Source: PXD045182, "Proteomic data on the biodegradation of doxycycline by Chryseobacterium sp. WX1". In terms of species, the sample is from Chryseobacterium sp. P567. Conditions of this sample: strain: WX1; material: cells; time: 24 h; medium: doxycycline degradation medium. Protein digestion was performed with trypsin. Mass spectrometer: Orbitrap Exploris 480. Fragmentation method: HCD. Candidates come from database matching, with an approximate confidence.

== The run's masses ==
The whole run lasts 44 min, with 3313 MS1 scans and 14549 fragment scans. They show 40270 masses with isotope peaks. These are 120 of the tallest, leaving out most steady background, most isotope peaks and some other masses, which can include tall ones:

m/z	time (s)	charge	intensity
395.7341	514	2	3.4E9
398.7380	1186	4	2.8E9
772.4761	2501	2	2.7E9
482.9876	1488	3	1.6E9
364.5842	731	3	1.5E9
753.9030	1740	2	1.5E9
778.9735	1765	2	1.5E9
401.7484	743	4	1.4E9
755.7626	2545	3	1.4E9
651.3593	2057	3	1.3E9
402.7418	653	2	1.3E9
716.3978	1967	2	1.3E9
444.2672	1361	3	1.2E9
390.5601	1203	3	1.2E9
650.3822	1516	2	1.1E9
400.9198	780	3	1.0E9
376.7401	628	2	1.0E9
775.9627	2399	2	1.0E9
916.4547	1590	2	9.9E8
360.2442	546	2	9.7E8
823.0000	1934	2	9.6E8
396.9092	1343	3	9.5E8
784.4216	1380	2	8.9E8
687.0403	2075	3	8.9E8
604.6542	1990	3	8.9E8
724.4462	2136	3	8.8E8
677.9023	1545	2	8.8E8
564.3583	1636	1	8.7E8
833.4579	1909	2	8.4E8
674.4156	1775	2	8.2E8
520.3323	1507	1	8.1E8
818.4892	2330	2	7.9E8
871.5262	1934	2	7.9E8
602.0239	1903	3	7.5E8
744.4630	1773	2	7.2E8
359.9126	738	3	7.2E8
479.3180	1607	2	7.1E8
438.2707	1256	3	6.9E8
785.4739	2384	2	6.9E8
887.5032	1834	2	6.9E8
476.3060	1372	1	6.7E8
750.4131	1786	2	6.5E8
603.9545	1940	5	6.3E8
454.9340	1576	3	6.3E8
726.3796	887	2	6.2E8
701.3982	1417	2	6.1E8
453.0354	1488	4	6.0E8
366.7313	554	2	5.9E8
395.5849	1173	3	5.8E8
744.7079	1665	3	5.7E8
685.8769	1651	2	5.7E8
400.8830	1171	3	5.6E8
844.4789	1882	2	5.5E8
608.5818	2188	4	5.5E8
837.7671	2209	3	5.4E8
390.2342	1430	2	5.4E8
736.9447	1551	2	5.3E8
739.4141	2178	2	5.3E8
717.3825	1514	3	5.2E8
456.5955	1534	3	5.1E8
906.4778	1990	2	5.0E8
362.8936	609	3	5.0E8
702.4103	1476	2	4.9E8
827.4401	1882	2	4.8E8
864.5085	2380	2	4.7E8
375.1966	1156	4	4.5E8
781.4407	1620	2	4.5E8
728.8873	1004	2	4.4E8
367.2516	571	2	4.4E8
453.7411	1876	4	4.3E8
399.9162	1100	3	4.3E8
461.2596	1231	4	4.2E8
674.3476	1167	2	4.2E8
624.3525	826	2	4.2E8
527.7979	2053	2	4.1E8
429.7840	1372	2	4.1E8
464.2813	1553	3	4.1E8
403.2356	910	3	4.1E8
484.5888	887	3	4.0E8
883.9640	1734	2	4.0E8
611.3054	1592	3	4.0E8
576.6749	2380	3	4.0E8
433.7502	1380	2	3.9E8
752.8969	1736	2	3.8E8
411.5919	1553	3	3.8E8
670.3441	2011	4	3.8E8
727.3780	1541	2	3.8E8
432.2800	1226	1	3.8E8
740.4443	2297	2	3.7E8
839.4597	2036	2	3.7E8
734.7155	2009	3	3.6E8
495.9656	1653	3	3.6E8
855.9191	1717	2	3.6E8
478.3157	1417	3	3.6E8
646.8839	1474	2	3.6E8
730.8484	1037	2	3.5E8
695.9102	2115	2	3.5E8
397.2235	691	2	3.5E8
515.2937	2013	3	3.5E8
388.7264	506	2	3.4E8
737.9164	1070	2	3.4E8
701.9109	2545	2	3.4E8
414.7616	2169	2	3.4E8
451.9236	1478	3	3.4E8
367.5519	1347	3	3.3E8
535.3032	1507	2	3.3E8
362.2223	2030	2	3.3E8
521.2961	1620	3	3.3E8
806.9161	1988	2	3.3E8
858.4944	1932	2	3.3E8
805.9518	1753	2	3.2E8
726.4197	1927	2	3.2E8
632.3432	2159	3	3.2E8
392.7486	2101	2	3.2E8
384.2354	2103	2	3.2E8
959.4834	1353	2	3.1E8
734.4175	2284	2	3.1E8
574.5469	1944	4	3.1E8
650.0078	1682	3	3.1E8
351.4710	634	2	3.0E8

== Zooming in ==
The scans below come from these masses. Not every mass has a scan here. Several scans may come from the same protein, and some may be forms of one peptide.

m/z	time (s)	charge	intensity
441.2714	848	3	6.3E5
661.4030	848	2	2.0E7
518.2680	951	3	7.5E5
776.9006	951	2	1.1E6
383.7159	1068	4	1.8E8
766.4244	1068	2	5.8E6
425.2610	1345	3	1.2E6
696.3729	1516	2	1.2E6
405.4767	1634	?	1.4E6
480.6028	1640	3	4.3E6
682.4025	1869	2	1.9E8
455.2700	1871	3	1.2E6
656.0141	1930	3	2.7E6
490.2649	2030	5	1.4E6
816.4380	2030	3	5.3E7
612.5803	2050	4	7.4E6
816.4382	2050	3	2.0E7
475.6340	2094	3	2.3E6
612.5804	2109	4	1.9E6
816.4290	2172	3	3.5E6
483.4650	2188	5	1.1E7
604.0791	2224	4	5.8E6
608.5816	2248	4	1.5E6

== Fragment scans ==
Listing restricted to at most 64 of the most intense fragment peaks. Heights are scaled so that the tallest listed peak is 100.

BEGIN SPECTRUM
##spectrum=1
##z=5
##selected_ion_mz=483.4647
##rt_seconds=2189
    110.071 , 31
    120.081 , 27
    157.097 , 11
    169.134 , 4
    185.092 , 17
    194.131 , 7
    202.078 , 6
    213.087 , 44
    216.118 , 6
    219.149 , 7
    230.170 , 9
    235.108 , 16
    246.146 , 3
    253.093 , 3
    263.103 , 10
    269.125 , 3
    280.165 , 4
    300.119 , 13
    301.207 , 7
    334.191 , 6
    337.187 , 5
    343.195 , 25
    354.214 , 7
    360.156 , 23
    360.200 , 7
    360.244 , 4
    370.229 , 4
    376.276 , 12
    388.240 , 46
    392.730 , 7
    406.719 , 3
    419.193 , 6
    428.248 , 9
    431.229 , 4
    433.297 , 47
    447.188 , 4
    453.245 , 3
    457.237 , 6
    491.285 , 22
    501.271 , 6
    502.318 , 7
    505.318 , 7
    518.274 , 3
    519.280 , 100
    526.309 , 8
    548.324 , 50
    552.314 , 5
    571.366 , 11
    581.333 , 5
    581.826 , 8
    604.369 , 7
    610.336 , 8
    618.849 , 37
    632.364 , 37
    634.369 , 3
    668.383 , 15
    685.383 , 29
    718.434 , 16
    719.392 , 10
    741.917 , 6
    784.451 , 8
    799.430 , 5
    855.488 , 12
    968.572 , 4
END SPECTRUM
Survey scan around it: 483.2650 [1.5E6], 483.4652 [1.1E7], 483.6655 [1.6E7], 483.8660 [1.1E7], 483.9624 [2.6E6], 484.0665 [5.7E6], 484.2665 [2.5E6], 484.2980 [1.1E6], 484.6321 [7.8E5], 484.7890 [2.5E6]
Fragment assignments: [(110.071, "imm(H)"), (120.081, "imm(F)"), (157.097, "int. VG"), (185.092, "int. SP"), (213.087, "int. PD"), (230.170, "cleaved tag"), (235.108, "int. DF-CO"), (263.103, "int. DF"), (300.119, "int. SPD"), (301.207, "b(1)"), (334.191, "y(4)++"), (343.195, "int. QTI"), (360.156, "int. PDF"), (360.244, "a(2)"), (370.229, "b(2)-H2O"), (376.276, "y(1)"), (388.240, "b(2)"), (419.193, "int. SMIS"), (433.297, "y(2)"), (447.188, "int. SPDF"), (491.285, "a(3)"), (501.271, "b(3)-H2O"), (519.280, "b(3)"), (526.309, "y(8)++"), (581.333, "y(9)-H2O++"), (581.826, "y(9)-NH3++"), (604.369, "a(4)"), (610.336, "y(10)-NH3++"), (618.849, "y(10)++"), (632.364, "b(4)"), (668.383, "y(11)++"), (719.392, "b(5)"), (741.917, "y(12)++"), (799.430, "y(13)++")]
Proposed sequence: (+229.16)-ASMISPDFVGQTIAVHN(-17.03)GK(+229.16) (confidence 0.70)
Source protein: Small ribosomal subunit protein uS19 (rpsS, A0A0N0IVC5, Chryseobacterium indologenes), if the peptide is right

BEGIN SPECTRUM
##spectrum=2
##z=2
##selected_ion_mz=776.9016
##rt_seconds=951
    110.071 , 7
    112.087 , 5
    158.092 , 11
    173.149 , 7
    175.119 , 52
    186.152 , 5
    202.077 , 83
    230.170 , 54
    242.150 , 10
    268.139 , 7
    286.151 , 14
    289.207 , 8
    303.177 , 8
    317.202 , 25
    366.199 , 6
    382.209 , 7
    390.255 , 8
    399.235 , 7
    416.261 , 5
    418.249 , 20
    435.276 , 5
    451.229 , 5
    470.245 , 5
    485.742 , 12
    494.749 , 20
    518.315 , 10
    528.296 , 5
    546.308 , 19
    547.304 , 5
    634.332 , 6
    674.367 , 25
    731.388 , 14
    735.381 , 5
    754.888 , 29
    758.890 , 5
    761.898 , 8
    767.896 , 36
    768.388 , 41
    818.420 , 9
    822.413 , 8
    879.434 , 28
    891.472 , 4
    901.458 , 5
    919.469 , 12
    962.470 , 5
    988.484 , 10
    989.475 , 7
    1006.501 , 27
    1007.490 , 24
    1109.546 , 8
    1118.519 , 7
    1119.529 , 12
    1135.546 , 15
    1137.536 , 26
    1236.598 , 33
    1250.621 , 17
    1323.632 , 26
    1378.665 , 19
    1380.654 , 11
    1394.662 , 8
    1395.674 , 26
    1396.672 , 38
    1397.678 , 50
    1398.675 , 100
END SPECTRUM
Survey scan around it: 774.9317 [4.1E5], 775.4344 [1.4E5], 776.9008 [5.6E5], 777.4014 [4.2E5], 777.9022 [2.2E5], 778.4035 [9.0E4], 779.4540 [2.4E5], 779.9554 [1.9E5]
Fragment assignments: [(112.087, "imm(R-NH3)"), (158.092, "y(1)-NH3"), (175.119, "y(1)"), (230.170, "cleaved tag"), (242.150, "int. LQ"), (286.151, "y(2)-NH3"), (289.207, "a(1)"), (303.177, "y(2)"), (317.202, "b(1)"), (390.255, "a(2)"), (399.235, "y(3)-NH3"), (416.261, "y(3)"), (418.249, "b(2)"), (518.315, "a(3)"), (528.296, "b(3)-H2O"), (546.308, "b(3)"), (547.304, "y(4)"), (634.332, "y(5)"), (674.367, "b(4)"), (731.388, "b(5)"), (735.381, "y(6)"), (767.896, "parent-H2O++"), (768.388, "parent-NH3++"), (818.420, "b(6)"), (822.413, "y(7)"), (879.434, "y(8)"), (891.472, "a(7)"), (901.458, "b(7)-H2O"), (919.469, "b(7)"), (988.484, "b(8)-H2O"), (989.475, "b(8)-NH3"), (1006.501, "b(8)"), (1007.490, "y(9)"), (1109.546, "a(9)"), (1118.519, "y(10)-NH3"), (1119.529, "b(9)-H2O"), (1135.546, "y(10)"), (1137.536, "b(9)"), (1236.598, "y(11)"), (1250.621, "b(10)")]
Proposed sequence: (+229.16)-STQQGSTSMLQR (confidence 0.99)
Source protein: DNA translocase FtsK (EU348_22085, A0A411DTH7, Chryseobacterium indologenes)

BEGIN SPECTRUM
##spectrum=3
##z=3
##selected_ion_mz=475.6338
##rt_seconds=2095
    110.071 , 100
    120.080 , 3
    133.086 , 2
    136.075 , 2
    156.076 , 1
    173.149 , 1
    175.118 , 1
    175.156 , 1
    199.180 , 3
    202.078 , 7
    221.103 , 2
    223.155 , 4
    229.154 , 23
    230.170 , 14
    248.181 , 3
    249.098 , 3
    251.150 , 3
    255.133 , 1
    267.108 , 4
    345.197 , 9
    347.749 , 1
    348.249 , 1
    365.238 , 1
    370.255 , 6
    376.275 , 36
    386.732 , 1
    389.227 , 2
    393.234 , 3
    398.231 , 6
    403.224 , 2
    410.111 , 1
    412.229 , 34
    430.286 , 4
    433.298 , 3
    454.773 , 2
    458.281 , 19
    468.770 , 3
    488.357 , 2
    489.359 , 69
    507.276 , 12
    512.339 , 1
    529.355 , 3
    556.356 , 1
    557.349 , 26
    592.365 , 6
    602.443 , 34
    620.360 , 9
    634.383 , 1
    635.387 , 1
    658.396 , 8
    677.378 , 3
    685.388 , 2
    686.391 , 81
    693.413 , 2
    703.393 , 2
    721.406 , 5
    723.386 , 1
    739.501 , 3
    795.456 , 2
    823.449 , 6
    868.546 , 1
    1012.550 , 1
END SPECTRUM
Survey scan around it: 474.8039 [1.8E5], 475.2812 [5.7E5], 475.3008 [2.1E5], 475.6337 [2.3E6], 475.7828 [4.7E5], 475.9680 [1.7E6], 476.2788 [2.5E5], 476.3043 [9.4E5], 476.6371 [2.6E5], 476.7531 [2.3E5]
Fragment assignments: [(110.071, "imm(H)"), (223.155, "int. HL-CO"), (230.170, "cleaved tag"), (249.098, "int. EH-H2O"), (251.150, "int. HL"), (267.108, "int. EH"), (345.197, "b(1)"), (370.255, "y(4)++"), (376.275, "y(1)"), (403.224, "b(5)-H2O++"), (412.229, "b(5)++"), (430.286, "a(2)"), (458.281, "b(2)"), (468.770, "b(6)++"), (489.359, "y(2)"), (529.355, "a(3)"), (557.349, "b(3)"), (602.443, "y(3)"), (658.396, "a(4)"), (686.391, "b(4)"), (739.501, "y(4)"), (795.456, "a(5)"), (823.449, "b(5)"), (868.546, "y(5)")]
Proposed sequence: (+229.16)-DLVEHLLK(+229.16) (confidence 0.99)
Source protein: Ankyrin repeat domain-containing protein (EU348_02405, A0A411DI87, Chryseobacterium indologenes)

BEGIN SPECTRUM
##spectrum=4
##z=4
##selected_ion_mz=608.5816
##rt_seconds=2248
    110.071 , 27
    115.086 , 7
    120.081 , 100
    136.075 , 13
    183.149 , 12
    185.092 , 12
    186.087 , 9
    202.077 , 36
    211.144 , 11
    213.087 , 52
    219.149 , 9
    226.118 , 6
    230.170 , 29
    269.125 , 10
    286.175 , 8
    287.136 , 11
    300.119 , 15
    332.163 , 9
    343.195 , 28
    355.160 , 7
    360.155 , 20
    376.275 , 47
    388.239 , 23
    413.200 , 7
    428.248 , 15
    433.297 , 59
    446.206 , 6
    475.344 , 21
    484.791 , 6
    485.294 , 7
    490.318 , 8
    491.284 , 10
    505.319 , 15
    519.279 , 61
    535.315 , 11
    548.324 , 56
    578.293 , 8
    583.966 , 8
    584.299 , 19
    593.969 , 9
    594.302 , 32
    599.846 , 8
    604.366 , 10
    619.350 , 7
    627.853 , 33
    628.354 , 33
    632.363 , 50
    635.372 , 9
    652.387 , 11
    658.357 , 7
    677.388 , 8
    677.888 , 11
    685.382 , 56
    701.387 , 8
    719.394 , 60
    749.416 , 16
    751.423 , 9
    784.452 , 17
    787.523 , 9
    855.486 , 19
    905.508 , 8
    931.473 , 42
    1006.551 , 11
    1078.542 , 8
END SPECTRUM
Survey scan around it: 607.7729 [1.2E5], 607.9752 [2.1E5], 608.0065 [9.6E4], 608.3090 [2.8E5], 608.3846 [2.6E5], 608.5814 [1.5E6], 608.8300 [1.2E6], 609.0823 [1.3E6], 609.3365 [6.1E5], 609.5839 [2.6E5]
Fragment assignments: [(110.071, "imm(H)"), (120.081, "imm(F)"), (185.092, "int. SP"), (186.087, "int. GQ"), (213.087, "int. PD"), (230.170, "cleaved tag"), (269.125, "int. GQT-H2O"), (286.175, "int. TIA"), (287.136, "int. GQT"), (300.119, "int. SPD"), (332.163, "int. SMI"), (343.195, "y(4)++"), (360.155, "int. PDF"), (376.275, "y(1)"), (388.239, "b(2)"), (413.200, "int. ISPD"), (428.248, "y(6)++"), (433.297, "y(2)"), (484.791, "y(7)++"), (485.294, "y(7)++ 13C"), (491.284, "a(3)"), (519.279, "b(3)"), (535.315, "y(8)++"), (548.324, "y(3)"), (604.366, "a(4)"), (627.853, "y(10)++"), (628.354, "y(10)++ 13C"), (632.363, "b(4)"), (677.388, "y(11)++"), (677.888, "y(11)++ 13C"), (685.382, "y(4)"), (701.387, "b(5)-H2O"), (719.394, "b(5)"), (784.452, "y(5)"), (855.486, "y(6)"), (931.473, "b(7)"), (1078.542, "b(8)")]
Proposed sequence: (+229.16)-ASMISPDFVGQTIAVHN(+0.98)GK(+229.16) (confidence 0.99)
Source protein: Small ribosomal subunit protein uS19 (rpsS, A0A0N0IVC5, Chryseobacterium indologenes)

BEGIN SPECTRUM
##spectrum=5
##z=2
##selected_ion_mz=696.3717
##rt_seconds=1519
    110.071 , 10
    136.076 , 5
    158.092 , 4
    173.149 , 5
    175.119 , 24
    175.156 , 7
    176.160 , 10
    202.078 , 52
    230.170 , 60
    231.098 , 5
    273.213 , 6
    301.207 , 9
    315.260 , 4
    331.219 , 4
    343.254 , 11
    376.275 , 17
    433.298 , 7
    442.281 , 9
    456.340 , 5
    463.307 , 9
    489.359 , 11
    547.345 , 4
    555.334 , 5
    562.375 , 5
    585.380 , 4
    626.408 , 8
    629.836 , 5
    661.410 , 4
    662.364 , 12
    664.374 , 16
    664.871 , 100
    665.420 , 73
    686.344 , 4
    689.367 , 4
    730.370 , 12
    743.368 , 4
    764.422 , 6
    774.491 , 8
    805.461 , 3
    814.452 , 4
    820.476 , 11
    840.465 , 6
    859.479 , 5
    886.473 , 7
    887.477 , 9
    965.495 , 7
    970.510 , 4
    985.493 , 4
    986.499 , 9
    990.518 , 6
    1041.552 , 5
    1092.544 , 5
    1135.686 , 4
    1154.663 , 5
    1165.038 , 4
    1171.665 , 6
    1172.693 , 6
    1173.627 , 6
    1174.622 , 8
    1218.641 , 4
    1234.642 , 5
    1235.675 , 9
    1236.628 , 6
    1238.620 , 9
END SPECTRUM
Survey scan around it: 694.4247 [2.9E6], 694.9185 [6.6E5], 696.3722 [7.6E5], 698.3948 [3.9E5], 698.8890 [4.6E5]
Fragment assignments: [(158.092, "y(1)-NH3"), (175.119, "y(1)"), (230.170, "cleaved tag"), (273.213, "a(1)"), (301.207, "b(1)"), (547.345, "b(3)"), (662.364, "b(4)"), (730.370, "y(6)")]
Proposed sequence: (+229.16)-AFVDTPEVER (confidence 0.50)
Source protein: DNA translocase FtsK (EU348_22085, A0A411DTH7, Chryseobacterium indologenes), if the peptide is right

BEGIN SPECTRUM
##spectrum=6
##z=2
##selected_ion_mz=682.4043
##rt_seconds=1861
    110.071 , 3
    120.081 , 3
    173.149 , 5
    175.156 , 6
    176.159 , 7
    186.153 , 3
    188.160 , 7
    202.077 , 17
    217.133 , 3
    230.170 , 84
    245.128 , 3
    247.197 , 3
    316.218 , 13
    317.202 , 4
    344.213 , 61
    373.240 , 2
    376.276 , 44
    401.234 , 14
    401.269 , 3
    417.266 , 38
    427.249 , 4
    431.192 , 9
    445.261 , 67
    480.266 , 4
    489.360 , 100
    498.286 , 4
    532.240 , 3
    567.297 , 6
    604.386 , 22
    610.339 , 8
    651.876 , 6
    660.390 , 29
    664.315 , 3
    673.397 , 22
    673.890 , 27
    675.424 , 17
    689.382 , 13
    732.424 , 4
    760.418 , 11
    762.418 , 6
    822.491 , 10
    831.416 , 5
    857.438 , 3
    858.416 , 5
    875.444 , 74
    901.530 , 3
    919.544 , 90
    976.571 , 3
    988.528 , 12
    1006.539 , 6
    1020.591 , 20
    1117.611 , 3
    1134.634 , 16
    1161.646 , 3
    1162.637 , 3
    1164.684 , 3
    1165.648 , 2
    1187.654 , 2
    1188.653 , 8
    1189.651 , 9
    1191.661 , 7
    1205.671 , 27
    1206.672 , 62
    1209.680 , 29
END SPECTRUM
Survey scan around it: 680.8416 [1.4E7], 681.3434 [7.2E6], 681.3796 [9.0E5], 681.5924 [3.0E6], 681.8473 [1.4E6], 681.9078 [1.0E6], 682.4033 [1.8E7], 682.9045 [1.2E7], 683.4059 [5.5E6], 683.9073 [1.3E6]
Fragment assignments: [(120.081, "imm(F)"), (217.133, "int. PF-CO"), (230.170, "cleaved tag"), (245.128, "int. PF"), (316.218, "a(1)"), (344.213, "b(1)"), (376.276, "y(1)"), (417.266, "a(2)"), (427.249, "b(2)-H2O"), (431.192, "int. PFAD"), (445.261, "b(2)"), (489.360, "y(2)"), (604.386, "y(3)"), (673.397, "parent-H2O++"), (673.890, "parent-NH3++"), (675.424, "y(4)"), (689.382, "b(4)"), (732.424, "a(5)"), (760.418, "b(5)"), (822.491, "y(5)"), (857.438, "b(6)-H2O"), (858.416, "b(6)-NH3"), (875.444, "b(6)"), (901.530, "y(6)-H2O"), (919.544, "y(6)"), (988.528, "b(7)"), (1020.591, "y(7)")]
Proposed sequence: (+229.16)-NTPFADIK(+229.16) (confidence 0.99)
Source protein: Uncharacterized protein (EU348_18085, A0A411DRI6, Chryseobacterium indologenes)

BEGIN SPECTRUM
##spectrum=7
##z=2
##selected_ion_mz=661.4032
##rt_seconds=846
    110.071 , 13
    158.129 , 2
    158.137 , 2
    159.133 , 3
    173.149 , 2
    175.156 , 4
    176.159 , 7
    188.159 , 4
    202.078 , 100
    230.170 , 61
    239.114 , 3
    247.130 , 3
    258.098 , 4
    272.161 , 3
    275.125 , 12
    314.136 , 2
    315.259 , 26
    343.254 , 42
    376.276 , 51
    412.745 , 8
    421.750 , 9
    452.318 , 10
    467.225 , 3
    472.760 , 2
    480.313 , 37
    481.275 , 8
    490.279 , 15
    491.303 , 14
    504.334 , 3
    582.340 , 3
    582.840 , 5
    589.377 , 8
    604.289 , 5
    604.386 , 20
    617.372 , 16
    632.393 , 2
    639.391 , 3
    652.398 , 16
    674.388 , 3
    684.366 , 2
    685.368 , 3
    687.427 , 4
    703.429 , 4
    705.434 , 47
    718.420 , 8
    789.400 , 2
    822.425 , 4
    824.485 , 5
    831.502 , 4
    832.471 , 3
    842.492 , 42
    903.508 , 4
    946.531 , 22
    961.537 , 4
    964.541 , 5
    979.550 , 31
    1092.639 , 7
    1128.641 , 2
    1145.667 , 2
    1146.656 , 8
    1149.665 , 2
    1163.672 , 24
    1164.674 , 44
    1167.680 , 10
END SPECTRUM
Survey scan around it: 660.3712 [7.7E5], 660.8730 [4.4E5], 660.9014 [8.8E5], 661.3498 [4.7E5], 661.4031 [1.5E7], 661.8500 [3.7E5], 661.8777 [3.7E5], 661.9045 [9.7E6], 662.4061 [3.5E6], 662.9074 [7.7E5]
Fragment assignments: [(110.071, "imm(H)"), (230.170, "cleaved tag"), (239.114, "int. HT"), (247.130, "int. HH-CO"), (275.125, "int. HH"), (315.259, "a(1)"), (343.254, "b(1)"), (376.276, "y(1)"), (412.745, "y(5)-H2O++"), (421.750, "y(5)++"), (452.318, "a(2)"), (467.225, "int. HTLD"), (480.313, "b(2)"), (481.275, "y(6)-H2O++"), (490.279, "y(6)++"), (491.303, "y(2)"), (589.377, "a(3)"), (604.386, "y(3)"), (617.372, "b(3)"), (652.398, "parent-H2O++"), (687.427, "y(4)-H2O"), (705.434, "y(4)"), (718.420, "b(4)"), (824.485, "y(5)-H2O"), (831.502, "b(5)"), (842.492, "y(5)"), (946.531, "b(6)"), (961.537, "y(6)-H2O"), (979.550, "y(6)")]
Proposed sequence: (+229.16)-IHHTLDK(+229.16) (confidence 0.99)
Source protein: Small ribosomal subunit protein uS19 (rpsS, A0A0N0IVC5, Chryseobacterium indologenes)

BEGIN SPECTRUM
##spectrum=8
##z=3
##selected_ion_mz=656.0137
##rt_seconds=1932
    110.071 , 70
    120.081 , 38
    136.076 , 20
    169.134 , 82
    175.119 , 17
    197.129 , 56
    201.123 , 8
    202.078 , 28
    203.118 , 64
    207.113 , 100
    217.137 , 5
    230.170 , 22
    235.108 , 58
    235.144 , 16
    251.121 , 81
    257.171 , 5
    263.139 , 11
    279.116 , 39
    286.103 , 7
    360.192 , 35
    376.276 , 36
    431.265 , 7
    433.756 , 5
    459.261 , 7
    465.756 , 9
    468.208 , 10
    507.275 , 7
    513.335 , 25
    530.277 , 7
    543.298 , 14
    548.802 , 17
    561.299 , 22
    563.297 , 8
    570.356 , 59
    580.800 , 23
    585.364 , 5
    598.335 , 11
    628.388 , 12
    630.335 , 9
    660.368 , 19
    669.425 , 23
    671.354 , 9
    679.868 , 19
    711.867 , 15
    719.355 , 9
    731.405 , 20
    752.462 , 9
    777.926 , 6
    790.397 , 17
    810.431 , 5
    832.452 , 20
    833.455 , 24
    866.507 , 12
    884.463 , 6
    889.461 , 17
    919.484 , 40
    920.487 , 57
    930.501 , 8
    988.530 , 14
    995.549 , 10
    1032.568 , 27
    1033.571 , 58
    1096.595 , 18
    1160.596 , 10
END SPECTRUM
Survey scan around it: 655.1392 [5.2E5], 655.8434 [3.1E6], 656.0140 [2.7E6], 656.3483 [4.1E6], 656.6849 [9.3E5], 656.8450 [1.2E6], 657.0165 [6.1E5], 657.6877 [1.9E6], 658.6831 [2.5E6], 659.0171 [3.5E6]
Fragment assignments: [(110.071, "imm(H)"), (120.081, "imm(F)"), (136.076, "imm(Y)"), (207.113, "a(2)"), (230.170, "cleaved tag"), (235.108, "b(2)"), (257.171, "y(2)++"), (360.192, "int. PVY"), (376.276, "y(1)"), (433.756, "y(6)-CH4SO++"), (459.261, "int. PVYV"), (465.756, "y(6)++"), (513.335, "y(2)"), (530.277, "y(7)++"), (548.802, "y(8)-CH4SO++"), (570.356, "y(3)"), (580.800, "y(8)++"), (598.335, "y(9)-CH4SO++"), (630.335, "y(9)++"), (669.425, "y(4)"), (679.868, "y(10)-CH4SO++"), (711.867, "y(10)++"), (752.462, "y(5)-CH4SO"), (866.507, "y(6)-CH4SO"), (930.501, "y(6)"), (995.549, "y(7)-CH4SO"), (1096.595, "y(8)-CH4SO"), (1160.596, "y(8)")]
Proposed sequence: SFIPVYVTENM(+15.99)VGHK(+229.16) (confidence 0.99)
Source protein: Small ribosomal subunit protein uS19 (rpsS, A0A0N0IVC5, Chryseobacterium indologenes)

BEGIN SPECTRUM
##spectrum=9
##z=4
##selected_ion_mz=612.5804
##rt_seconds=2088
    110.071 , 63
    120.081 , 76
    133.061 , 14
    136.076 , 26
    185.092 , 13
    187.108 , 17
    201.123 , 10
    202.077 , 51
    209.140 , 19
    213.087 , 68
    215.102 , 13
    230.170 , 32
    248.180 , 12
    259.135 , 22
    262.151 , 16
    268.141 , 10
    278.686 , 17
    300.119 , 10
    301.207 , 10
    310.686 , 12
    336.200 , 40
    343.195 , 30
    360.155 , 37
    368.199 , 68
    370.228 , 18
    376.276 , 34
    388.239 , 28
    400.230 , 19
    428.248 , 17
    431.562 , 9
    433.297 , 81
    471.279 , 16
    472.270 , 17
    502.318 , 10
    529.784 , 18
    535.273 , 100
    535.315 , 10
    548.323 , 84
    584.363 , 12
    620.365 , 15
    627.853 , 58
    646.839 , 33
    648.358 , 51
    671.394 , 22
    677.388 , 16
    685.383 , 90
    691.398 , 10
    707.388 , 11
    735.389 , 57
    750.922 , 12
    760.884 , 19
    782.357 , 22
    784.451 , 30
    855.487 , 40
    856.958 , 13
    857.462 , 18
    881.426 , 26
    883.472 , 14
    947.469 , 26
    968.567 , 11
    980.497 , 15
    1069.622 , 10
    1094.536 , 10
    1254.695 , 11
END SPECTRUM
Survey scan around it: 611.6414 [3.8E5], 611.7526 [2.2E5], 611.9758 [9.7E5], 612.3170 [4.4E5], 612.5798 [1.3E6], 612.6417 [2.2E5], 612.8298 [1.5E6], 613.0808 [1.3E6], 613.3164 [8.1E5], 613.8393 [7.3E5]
Compared with scan 4, the neutral mass is about 16.00 Da heavier. Recurring here: that scan's y(4), y(4)++, y(5), y(6), y(6)++, y(8)++, y(10)++ and y(11)++. Shifted by that mass: scan 4's b(3) to 535.273, b(4) to 648.358, b(5) to 735.389, b(7) to 947.469, b(8) to 1094.536.
Fragment assignments: [(110.071, "imm(H)"), (120.081, "imm(F)"), (185.092, "int. SP"), (201.123, "int. IS"), (213.087, "int. PD"), (230.170, "cleaved tag"), (300.119, "int. SPD"), (301.207, "b(1)"), (343.195, "y(4)++"), (360.155, "int. PDF"), (370.228, "b(2)-H2O"), (376.276, "y(1)"), (388.239, "b(2)"), (428.248, "y(6)++"), (433.297, "y(2)"), (471.279, "b(3)-CH4SO"), (535.273, "b(3)"), (535.315, "y(8)++"), (548.323, "y(3)"), (584.363, "b(4)-CH4SO"), (620.365, "a(4)"), (627.853, "y(10)++"), (648.358, "b(4)"), (671.394, "b(5)-CH4SO"), (677.388, "y(11)++"), (685.383, "y(4)"), (735.389, "b(5)"), (750.922, "y(12)++"), (784.451, "y(5)"), (855.487, "y(6)"), (856.958, "y(14)++"), (857.462, "y(14)++ 13C"), (883.472, "b(7)-CH4SO"), (947.469, "b(7)"), (968.567, "y(7)"), (1069.622, "y(8)"), (1094.536, "b(8)"), (1254.695, "y(10)")]
Proposed sequence: (+229.16)-ASM(+15.99)ISPDFVGQTIAVHN(+0.98)GK(+229.16) (confidence 0.99)
Source protein: Small ribosomal subunit protein uS19 (rpsS, A0A0N0IVC5, Chryseobacterium indologenes)

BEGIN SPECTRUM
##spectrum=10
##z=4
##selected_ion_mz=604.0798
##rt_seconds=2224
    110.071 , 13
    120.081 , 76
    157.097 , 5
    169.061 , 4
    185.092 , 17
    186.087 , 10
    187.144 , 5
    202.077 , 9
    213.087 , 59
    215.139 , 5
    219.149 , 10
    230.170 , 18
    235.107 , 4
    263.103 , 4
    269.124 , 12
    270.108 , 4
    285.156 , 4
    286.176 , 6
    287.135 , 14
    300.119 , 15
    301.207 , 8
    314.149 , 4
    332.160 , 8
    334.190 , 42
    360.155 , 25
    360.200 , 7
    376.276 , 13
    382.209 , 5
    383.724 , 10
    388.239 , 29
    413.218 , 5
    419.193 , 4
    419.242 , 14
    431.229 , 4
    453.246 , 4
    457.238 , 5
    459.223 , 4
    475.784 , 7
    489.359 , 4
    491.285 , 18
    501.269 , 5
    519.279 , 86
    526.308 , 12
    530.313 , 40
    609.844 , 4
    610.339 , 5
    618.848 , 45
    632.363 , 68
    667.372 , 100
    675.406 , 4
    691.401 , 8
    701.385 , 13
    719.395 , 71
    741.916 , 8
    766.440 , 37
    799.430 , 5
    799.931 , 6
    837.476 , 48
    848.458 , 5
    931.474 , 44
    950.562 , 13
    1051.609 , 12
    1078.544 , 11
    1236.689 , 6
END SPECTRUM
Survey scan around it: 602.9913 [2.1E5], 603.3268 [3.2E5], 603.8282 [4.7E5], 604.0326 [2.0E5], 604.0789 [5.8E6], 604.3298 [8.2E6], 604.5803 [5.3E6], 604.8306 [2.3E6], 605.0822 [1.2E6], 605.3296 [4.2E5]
Compared with scan 4, the neutral mass is about 18.01 Da lighter. The peaks in common include that scan's b(2), b(3), b(4), b(5), b(7), b(8) and y(1). Moved by the same mass, divided by the ion's charge: that scan's y(3) to 530.313, y(4) to 667.372, y(4)++ to 334.190, y(5) to 766.440, y(6) to 837.476.
Fragment assignments: [(110.071, "imm(H)"), (120.081, "imm(F)"), (157.097, "int. VG"), (185.092, "int. SP"), (186.087, "int. GQ"), (187.144, "int. TI-CO"), (213.087, "int. PD"), (215.139, "int. TI"), (230.170, "cleaved tag"), (235.107, "int. DF-CO"), (263.103, "int. DF"), (269.124, "int. GQT-H2O"), (285.156, "int. VGQ"), (286.176, "int. TIA"), (287.135, "int. GQT"), (300.119, "int. SPD"), (301.207, "b(1)"), (334.190, "y(4)++"), (360.155, "int. PDF"), (376.276, "y(1)"), (383.724, "y(5)++"), (388.239, "b(2)"), (419.193, "int. SMIS"), (419.242, "y(6)++"), (459.223, "int. PDFV"), (475.784, "y(7)++"), (491.285, "a(3)"), (501.269, "b(3)-H2O"), (519.279, "b(3)"), (526.308, "y(8)++"), (530.313, "y(3)"), (609.844, "y(10)-H2O++"), (610.339, "y(10)-NH3++"), (618.848, "y(10)++"), (632.363, "b(4)"), (667.372, "y(4)"), (691.401, "a(5)"), (701.385, "b(5)-H2O"), (719.395, "b(5)"), (741.916, "y(12)++"), (766.440, "y(5)"), (799.430, "y(13)++"), (799.931, "y(13)++ 13C"), (837.476, "y(6)"), (931.474, "b(7)"), (950.562, "y(7)"), (1051.609, "y(8)"), (1078.544, "b(8)"), (1236.689, "y(10)")]
Proposed sequence: (+229.16)-ASMISPDFVGQTIAVHN(-17.03)GK(+229.16) (confidence 0.75)
Source protein: Small ribosomal subunit protein uS19 (rpsS, A0A0N0IVC5, Chryseobacterium indologenes), if the peptide is right

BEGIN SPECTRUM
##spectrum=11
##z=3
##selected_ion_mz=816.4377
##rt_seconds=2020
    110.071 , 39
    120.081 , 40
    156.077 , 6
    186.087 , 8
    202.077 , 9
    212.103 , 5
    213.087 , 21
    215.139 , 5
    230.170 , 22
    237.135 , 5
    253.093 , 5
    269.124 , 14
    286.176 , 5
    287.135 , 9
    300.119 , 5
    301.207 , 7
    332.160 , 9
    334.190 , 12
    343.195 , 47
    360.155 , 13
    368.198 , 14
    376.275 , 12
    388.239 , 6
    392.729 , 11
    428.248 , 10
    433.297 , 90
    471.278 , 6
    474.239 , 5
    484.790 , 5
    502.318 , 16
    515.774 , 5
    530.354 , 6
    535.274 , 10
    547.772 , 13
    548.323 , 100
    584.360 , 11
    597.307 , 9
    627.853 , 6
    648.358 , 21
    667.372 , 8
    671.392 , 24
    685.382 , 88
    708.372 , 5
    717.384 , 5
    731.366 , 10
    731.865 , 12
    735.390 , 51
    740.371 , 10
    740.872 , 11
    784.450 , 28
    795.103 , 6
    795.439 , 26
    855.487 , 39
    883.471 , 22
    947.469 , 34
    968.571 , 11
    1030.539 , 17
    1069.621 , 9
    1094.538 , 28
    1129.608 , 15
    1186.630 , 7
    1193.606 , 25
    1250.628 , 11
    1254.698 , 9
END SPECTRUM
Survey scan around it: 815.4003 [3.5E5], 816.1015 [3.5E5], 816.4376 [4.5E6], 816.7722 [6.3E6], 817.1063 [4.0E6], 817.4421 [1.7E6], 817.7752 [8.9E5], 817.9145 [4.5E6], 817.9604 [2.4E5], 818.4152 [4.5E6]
Same neutral mass as scan 9, in a different charge state. Shared peaks include scan 9's y(4)++, y(5), y(6), y(6)++, y(7), y(8), y(10) and y(10)++.
Fragment assignments: [(110.071, "imm(H)"), (120.081, "imm(F)"), (186.087, "int. GQ"), (213.087, "int. PD"), (215.139, "int. TI"), (230.170, "cleaved tag"), (237.135, "int. VH"), (253.093, "int. HN(+0.98)"), (269.124, "int. GQT-H2O"), (286.176, "int. TIA"), (287.135, "int. GQT"), (300.119, "int. SPD"), (301.207, "b(1)"), (343.195, "y(4)++"), (360.155, "int. PDF"), (376.275, "y(1)"), (388.239, "b(2)"), (392.729, "y(5)++"), (428.248, "y(6)++"), (433.297, "y(2)"), (471.278, "b(3)-CH4SO"), (484.790, "y(7)++"), (535.274, "b(3)"), (548.323, "y(3)"), (584.360, "b(4)-CH4SO"), (627.853, "y(10)++"), (648.358, "b(4)"), (667.372, "y(4)-H2O"), (671.392, "b(5)-CH4SO"), (685.382, "y(4)"), (717.384, "b(5)-H2O"), (735.390, "b(5)"), (784.450, "y(5)"), (795.103, "parent-CH4SO+++"), (855.487, "y(6)"), (883.471, "b(7)-CH4SO"), (947.469, "b(7)"), (968.571, "y(7)"), (1030.539, "y(17)++"), (1069.621, "y(8)"), (1094.538, "b(8)"), (1129.608, "b(9)-CH4SO"), (1186.630, "b(10)-CH4SO"), (1193.606, "b(9)"), (1250.628, "b(10)"), (1254.698, "y(10)")]
Proposed sequence: (+229.16)-ASM(+15.99)ISPDFVGQTIAVHN(+0.98)GK(+229.16) (confidence 0.99)
Source protein: Small ribosomal subunit protein uS19 (rpsS, A0A0N0IVC5, Chryseobacterium indologenes)

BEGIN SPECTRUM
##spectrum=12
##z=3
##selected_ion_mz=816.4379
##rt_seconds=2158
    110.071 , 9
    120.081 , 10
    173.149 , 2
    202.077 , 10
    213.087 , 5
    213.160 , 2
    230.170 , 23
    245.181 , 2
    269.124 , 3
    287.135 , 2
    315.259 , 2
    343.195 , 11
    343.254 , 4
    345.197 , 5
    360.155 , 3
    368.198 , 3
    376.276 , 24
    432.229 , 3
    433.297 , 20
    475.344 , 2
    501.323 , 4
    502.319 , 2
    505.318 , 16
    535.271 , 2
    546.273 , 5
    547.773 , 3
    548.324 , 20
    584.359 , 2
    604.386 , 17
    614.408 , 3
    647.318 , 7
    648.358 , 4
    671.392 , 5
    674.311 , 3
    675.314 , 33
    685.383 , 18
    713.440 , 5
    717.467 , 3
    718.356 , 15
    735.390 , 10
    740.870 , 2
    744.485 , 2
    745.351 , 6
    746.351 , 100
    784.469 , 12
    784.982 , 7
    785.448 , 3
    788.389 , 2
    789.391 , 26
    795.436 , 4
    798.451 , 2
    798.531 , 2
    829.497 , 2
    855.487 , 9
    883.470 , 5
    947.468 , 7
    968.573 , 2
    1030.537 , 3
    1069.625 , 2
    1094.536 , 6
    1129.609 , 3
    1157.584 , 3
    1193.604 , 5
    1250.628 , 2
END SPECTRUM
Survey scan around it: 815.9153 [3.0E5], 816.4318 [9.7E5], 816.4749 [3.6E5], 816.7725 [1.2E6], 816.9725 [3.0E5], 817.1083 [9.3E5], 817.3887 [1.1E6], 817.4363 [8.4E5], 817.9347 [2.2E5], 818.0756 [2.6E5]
Same precursor as scan 11, but 2 min later. The peaks in common include scan 11's y(2), y(3), y(4), y(4)++, y(6), y(7), y(8) and y(17)++.
Fragment assignments: [(110.071, "imm(H)"), (120.081, "imm(F)"), (230.170, "cleaved tag"), (269.124, "int. GQT-H2O"), (287.135, "int. GQT"), (343.195, "y(4)++"), (360.155, "int. PDF"), (376.276, "y(1)"), (433.297, "y(2)"), (535.271, "b(3)"), (548.324, "y(3)"), (584.359, "b(4)-CH4SO"), (648.358, "b(4)"), (671.392, "b(5)-CH4SO"), (685.383, "y(4)"), (735.390, "b(5)"), (855.487, "y(6)"), (883.470, "b(7)-CH4SO"), (947.468, "b(7)"), (968.573, "y(7)"), (1030.537, "y(17)++"), (1069.625, "y(8)"), (1094.536, "b(8)"), (1129.609, "b(9)-CH4SO"), (1193.604, "b(9)"), (1250.628, "b(10)")]
Proposed sequence: (+229.16)-ASM(+15.99)ISPDFVGQTIAVHN(+0.98)GK(+229.16) (confidence 0.99)
Source protein: Small ribosomal subunit protein uS19 (rpsS, A0A0N0IVC5, Chryseobacterium indologenes)

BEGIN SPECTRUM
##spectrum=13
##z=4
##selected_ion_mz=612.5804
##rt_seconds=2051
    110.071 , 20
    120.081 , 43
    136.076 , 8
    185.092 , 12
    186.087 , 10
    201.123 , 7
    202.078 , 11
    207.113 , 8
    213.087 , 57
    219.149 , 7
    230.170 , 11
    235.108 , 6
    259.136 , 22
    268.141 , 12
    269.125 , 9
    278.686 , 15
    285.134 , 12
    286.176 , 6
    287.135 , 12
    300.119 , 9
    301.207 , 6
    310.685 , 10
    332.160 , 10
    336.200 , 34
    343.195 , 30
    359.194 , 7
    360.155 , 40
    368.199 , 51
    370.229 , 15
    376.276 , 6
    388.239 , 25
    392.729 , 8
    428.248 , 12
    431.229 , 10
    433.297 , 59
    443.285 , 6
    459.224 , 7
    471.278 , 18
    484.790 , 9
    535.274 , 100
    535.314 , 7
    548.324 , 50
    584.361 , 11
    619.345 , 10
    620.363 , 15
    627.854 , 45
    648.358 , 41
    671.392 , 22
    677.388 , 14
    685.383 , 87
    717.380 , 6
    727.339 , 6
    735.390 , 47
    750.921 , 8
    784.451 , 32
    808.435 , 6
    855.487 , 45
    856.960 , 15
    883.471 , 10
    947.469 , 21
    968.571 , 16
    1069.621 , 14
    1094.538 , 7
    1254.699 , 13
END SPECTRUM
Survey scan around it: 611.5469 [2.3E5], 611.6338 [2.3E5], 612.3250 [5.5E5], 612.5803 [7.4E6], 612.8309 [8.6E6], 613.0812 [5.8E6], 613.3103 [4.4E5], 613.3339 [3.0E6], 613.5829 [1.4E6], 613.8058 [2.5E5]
Same precursor as scan 9. Recurring here: that scan's y(7), y(8), y(8)++, y(10), y(10)++, y(11)++, y(12)++ and y(14)++.
Fragment assignments: [(110.071, "imm(H)"), (120.081, "imm(F)"), (185.092, "int. SP"), (186.087, "int. GQ"), (201.123, "int. IS"), (213.087, "int. PD"), (230.170, "cleaved tag"), (269.125, "int. GQT-H2O"), (286.176, "int. TIA"), (287.135, "int. GQT"), (300.119, "int. SPD"), (301.207, "b(1)"), (343.195, "y(4)++"), (360.155, "int. PDF"), (370.229, "b(2)-H2O"), (376.276, "y(1)"), (388.239, "b(2)"), (392.729, "y(5)++"), (428.248, "y(6)++"), (433.297, "y(2)"), (459.224, "int. PDFV"), (471.278, "b(3)-CH4SO"), (484.790, "y(7)++"), (535.274, "b(3)"), (535.314, "y(8)++"), (548.324, "y(3)"), (584.361, "b(4)-CH4SO"), (619.345, "y(10)-NH3++"), (620.363, "a(4)"), (627.854, "y(10)++"), (648.358, "b(4)"), (671.392, "b(5)-CH4SO"), (677.388, "y(11)++"), (685.383, "y(4)"), (717.380, "b(5)-H2O"), (735.390, "b(5)"), (750.921, "y(12)++"), (784.451, "y(5)"), (808.435, "y(13)++"), (855.487, "y(6)"), (856.960, "y(14)++"), (883.471, "b(7)-CH4SO"), (947.469, "b(7)"), (968.571, "y(7)"), (1069.621, "y(8)"), (1094.538, "b(8)"), (1254.699, "y(10)")]
Proposed sequence: (+229.16)-ASM(+15.99)ISPDFVGQTIAVHN(+0.98)GK(+229.16) (confidence 0.99)
Source protein: Small ribosomal subunit protein uS19 (rpsS, A0A0N0IVC5, Chryseobacterium indologenes)

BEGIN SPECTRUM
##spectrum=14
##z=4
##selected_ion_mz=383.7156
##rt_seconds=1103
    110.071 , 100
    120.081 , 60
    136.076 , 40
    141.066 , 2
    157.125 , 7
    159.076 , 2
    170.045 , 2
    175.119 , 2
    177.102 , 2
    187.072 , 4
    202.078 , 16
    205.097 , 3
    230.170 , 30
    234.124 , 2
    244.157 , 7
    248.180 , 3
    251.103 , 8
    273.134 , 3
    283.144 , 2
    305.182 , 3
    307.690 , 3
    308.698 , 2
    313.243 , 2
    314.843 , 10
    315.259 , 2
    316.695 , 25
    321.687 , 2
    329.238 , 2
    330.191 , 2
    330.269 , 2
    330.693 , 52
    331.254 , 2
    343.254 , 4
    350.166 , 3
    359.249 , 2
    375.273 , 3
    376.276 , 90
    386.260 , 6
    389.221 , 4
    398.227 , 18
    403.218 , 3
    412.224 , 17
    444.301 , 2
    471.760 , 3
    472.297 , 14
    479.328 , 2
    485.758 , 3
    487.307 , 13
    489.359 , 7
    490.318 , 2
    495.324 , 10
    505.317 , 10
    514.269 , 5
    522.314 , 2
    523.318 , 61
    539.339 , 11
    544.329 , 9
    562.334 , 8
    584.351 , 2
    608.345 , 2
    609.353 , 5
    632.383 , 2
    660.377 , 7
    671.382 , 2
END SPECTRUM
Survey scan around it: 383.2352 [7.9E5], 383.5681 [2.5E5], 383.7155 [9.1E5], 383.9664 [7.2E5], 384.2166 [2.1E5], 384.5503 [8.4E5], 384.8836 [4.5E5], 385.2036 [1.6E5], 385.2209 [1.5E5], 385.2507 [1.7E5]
Fragment assignments: [(110.071, "imm(H)"), (120.081, "imm(F)"), (136.076, "imm(Y)"), (159.076, "int. GE-CO"), (177.102, "int. FG-CO"), (187.072, "int. GE"), (205.097, "int. FG"), (230.170, "cleaved tag"), (244.157, "y(2)-H2O++"), (321.687, "b(4)-H2O++"), (329.238, "b(1)"), (330.693, "b(4)++"), (359.249, "y(1)-NH3"), (376.276, "y(1)"), (386.260, "b(2)"), (403.218, "b(5)-H2O++"), (412.224, "b(5)++"), (485.758, "b(6)++"), (487.307, "y(2)-H2O"), (495.324, "a(3)"), (505.317, "y(2)"), (514.269, "b(7)++"), (523.318, "b(3)"), (544.329, "y(3)-H2O"), (562.334, "y(3)"), (632.383, "a(4)"), (660.377, "b(4)")]
Proposed sequence: (+229.16)-VGHHYFGEK(+229.16) (confidence 0.99)
Source protein: Uncharacterized protein (EU348_18085, A0A411DRI6, Chryseobacterium indologenes)

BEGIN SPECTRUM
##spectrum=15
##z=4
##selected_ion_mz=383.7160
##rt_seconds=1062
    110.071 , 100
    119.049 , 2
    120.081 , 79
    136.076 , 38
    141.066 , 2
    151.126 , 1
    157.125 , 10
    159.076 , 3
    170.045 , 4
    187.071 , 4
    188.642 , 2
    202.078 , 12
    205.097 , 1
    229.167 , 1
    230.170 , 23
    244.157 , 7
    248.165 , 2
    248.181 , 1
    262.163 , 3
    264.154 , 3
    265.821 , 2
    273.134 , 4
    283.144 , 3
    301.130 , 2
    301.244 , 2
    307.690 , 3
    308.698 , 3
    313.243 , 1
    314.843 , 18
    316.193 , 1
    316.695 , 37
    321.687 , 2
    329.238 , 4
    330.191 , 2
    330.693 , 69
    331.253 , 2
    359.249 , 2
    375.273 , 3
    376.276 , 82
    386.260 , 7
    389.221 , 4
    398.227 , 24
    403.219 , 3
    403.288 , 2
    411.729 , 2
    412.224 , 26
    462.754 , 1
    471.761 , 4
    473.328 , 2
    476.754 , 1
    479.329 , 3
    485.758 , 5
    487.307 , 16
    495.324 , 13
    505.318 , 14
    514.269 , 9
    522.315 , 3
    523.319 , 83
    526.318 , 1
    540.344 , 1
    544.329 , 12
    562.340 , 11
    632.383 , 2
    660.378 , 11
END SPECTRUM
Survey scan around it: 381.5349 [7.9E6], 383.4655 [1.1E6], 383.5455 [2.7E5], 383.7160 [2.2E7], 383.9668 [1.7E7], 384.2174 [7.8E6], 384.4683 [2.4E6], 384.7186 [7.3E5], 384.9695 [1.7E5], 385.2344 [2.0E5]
The same precursor as scan 14. The peaks in common include scan 14's b(4), b(4)++, b(5)++, b(6)++, b(7)++, y(1), y(2) and y(3).
Fragment assignments: [(110.071, "imm(H)"), (120.081, "imm(F)"), (136.076, "imm(Y)"), (159.076, "int. GE-CO"), (187.071, "int. GE"), (188.642, "y(1)++"), (205.097, "int. FG"), (230.170, "cleaved tag"), (244.157, "y(2)-H2O++"), (262.163, "b(3)++"), (273.134, "int. HY-CO"), (301.130, "int. HY"), (301.244, "a(1)"), (321.687, "b(4)-H2O++"), (329.238, "b(1)"), (330.693, "b(4)++"), (359.249, "y(1)-NH3"), (376.276, "y(1)"), (386.260, "b(2)"), (403.219, "b(5)-H2O++"), (412.224, "b(5)++"), (476.754, "b(6)-H2O++"), (485.758, "b(6)++"), (487.307, "y(2)-H2O"), (495.324, "a(3)"), (505.318, "y(2)"), (514.269, "b(7)++"), (523.319, "b(3)"), (544.329, "y(3)-H2O"), (562.340, "y(3)"), (632.383, "a(4)"), (660.378, "b(4)")]
Proposed sequence: (+229.16)-VGHHYFGEK(+229.16) (confidence 0.99)
Source protein: Uncharacterized protein (EU348_18085, A0A411DRI6, Chryseobacterium indologenes)

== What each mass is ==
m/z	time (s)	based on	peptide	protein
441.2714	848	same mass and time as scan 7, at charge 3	(+229.16)-IHHTLDK(+229.16)	rpsS
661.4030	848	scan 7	(+229.16)-IHHTLDK(+229.16)	rpsS
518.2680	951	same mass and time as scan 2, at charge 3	(+229.16)-STQQGSTSMLQR	DNA translocase FtsK (A0A411DTH7)
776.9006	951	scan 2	(+229.16)-STQQGSTSMLQR	DNA translocase FtsK (A0A411DTH7)
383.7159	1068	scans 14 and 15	(+229.16)-VGHHYFGEK(+229.16)	Uncharacterized protein (A0A411DRI6)
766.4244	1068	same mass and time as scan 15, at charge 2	(+229.16)-VGHHYFGEK(+229.16)	Uncharacterized protein (A0A411DRI6)
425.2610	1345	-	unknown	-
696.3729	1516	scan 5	(+229.16)-AFVDTPEVER (only a guess)	DNA translocase FtsK (A0A411DTH7), if the peptide is right
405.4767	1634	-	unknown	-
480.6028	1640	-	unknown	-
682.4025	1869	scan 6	(+229.16)-NTPFADIK(+229.16)	Uncharacterized protein (A0A411DRI6)
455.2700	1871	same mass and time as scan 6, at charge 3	(+229.16)-NTPFADIK(+229.16)	Uncharacterized protein (A0A411DRI6)
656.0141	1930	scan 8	SFIPVYVTENM(+15.99)VGHK(+229.16)	rpsS
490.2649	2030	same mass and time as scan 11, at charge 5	(+229.16)-ASM(+15.99)ISPDFVGQTIAVHN(+0.98)GK(+229.16)	rpsS
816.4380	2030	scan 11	(+229.16)-ASM(+15.99)ISPDFVGQTIAVHN(+0.98)GK(+229.16)	rpsS
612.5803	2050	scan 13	(+229.16)-ASM(+15.99)ISPDFVGQTIAVHN(+0.98)GK(+229.16)	rpsS
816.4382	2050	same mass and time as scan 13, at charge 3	(+229.16)-ASM(+15.99)ISPDFVGQTIAVHN(+0.98)GK(+229.16)	rpsS
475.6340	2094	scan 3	(+229.16)-DLVEHLLK(+229.16)	Ankyrin repeat domain-containing protein (A0A411DI87)
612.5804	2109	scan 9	(+229.16)-ASM(+15.99)ISPDFVGQTIAVHN(+0.98)GK(+229.16)	rpsS
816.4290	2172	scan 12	(+229.16)-ASM(+15.99)ISPDFVGQTIAVHN(+0.98)GK(+229.16)	rpsS
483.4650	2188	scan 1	(+229.16)-ASMISPDFVGQTIAVHN(-17.03)GK(+229.16) (uncertain)	rpsS, if the peptide is right
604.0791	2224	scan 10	(+229.16)-ASMISPDFVGQTIAVHN(-17.03)GK(+229.16) (uncertain)	rpsS, if the peptide is right
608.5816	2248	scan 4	(+229.16)-ASMISPDFVGQTIAVHN(+0.98)GK(+229.16)	rpsS

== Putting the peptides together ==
- Scans 4, 7, 8, 9, 11, 12 and 13: 3 peptides of Small ribosomal subunit protein uS19 (rpsS, A0A0N0IVC5, Chryseobacterium indologenes). These scans cover residues 11-17 and 37-70 of its 92 residues. Scans 1 and 10 may belong here too.
- Scans 6, 14 and 15: 2 peptides of Uncharacterized protein (EU348_18085, A0A411DRI6, Chryseobacterium indologenes). These scans cover residues 245-253 and 352-359 of its 563 residues.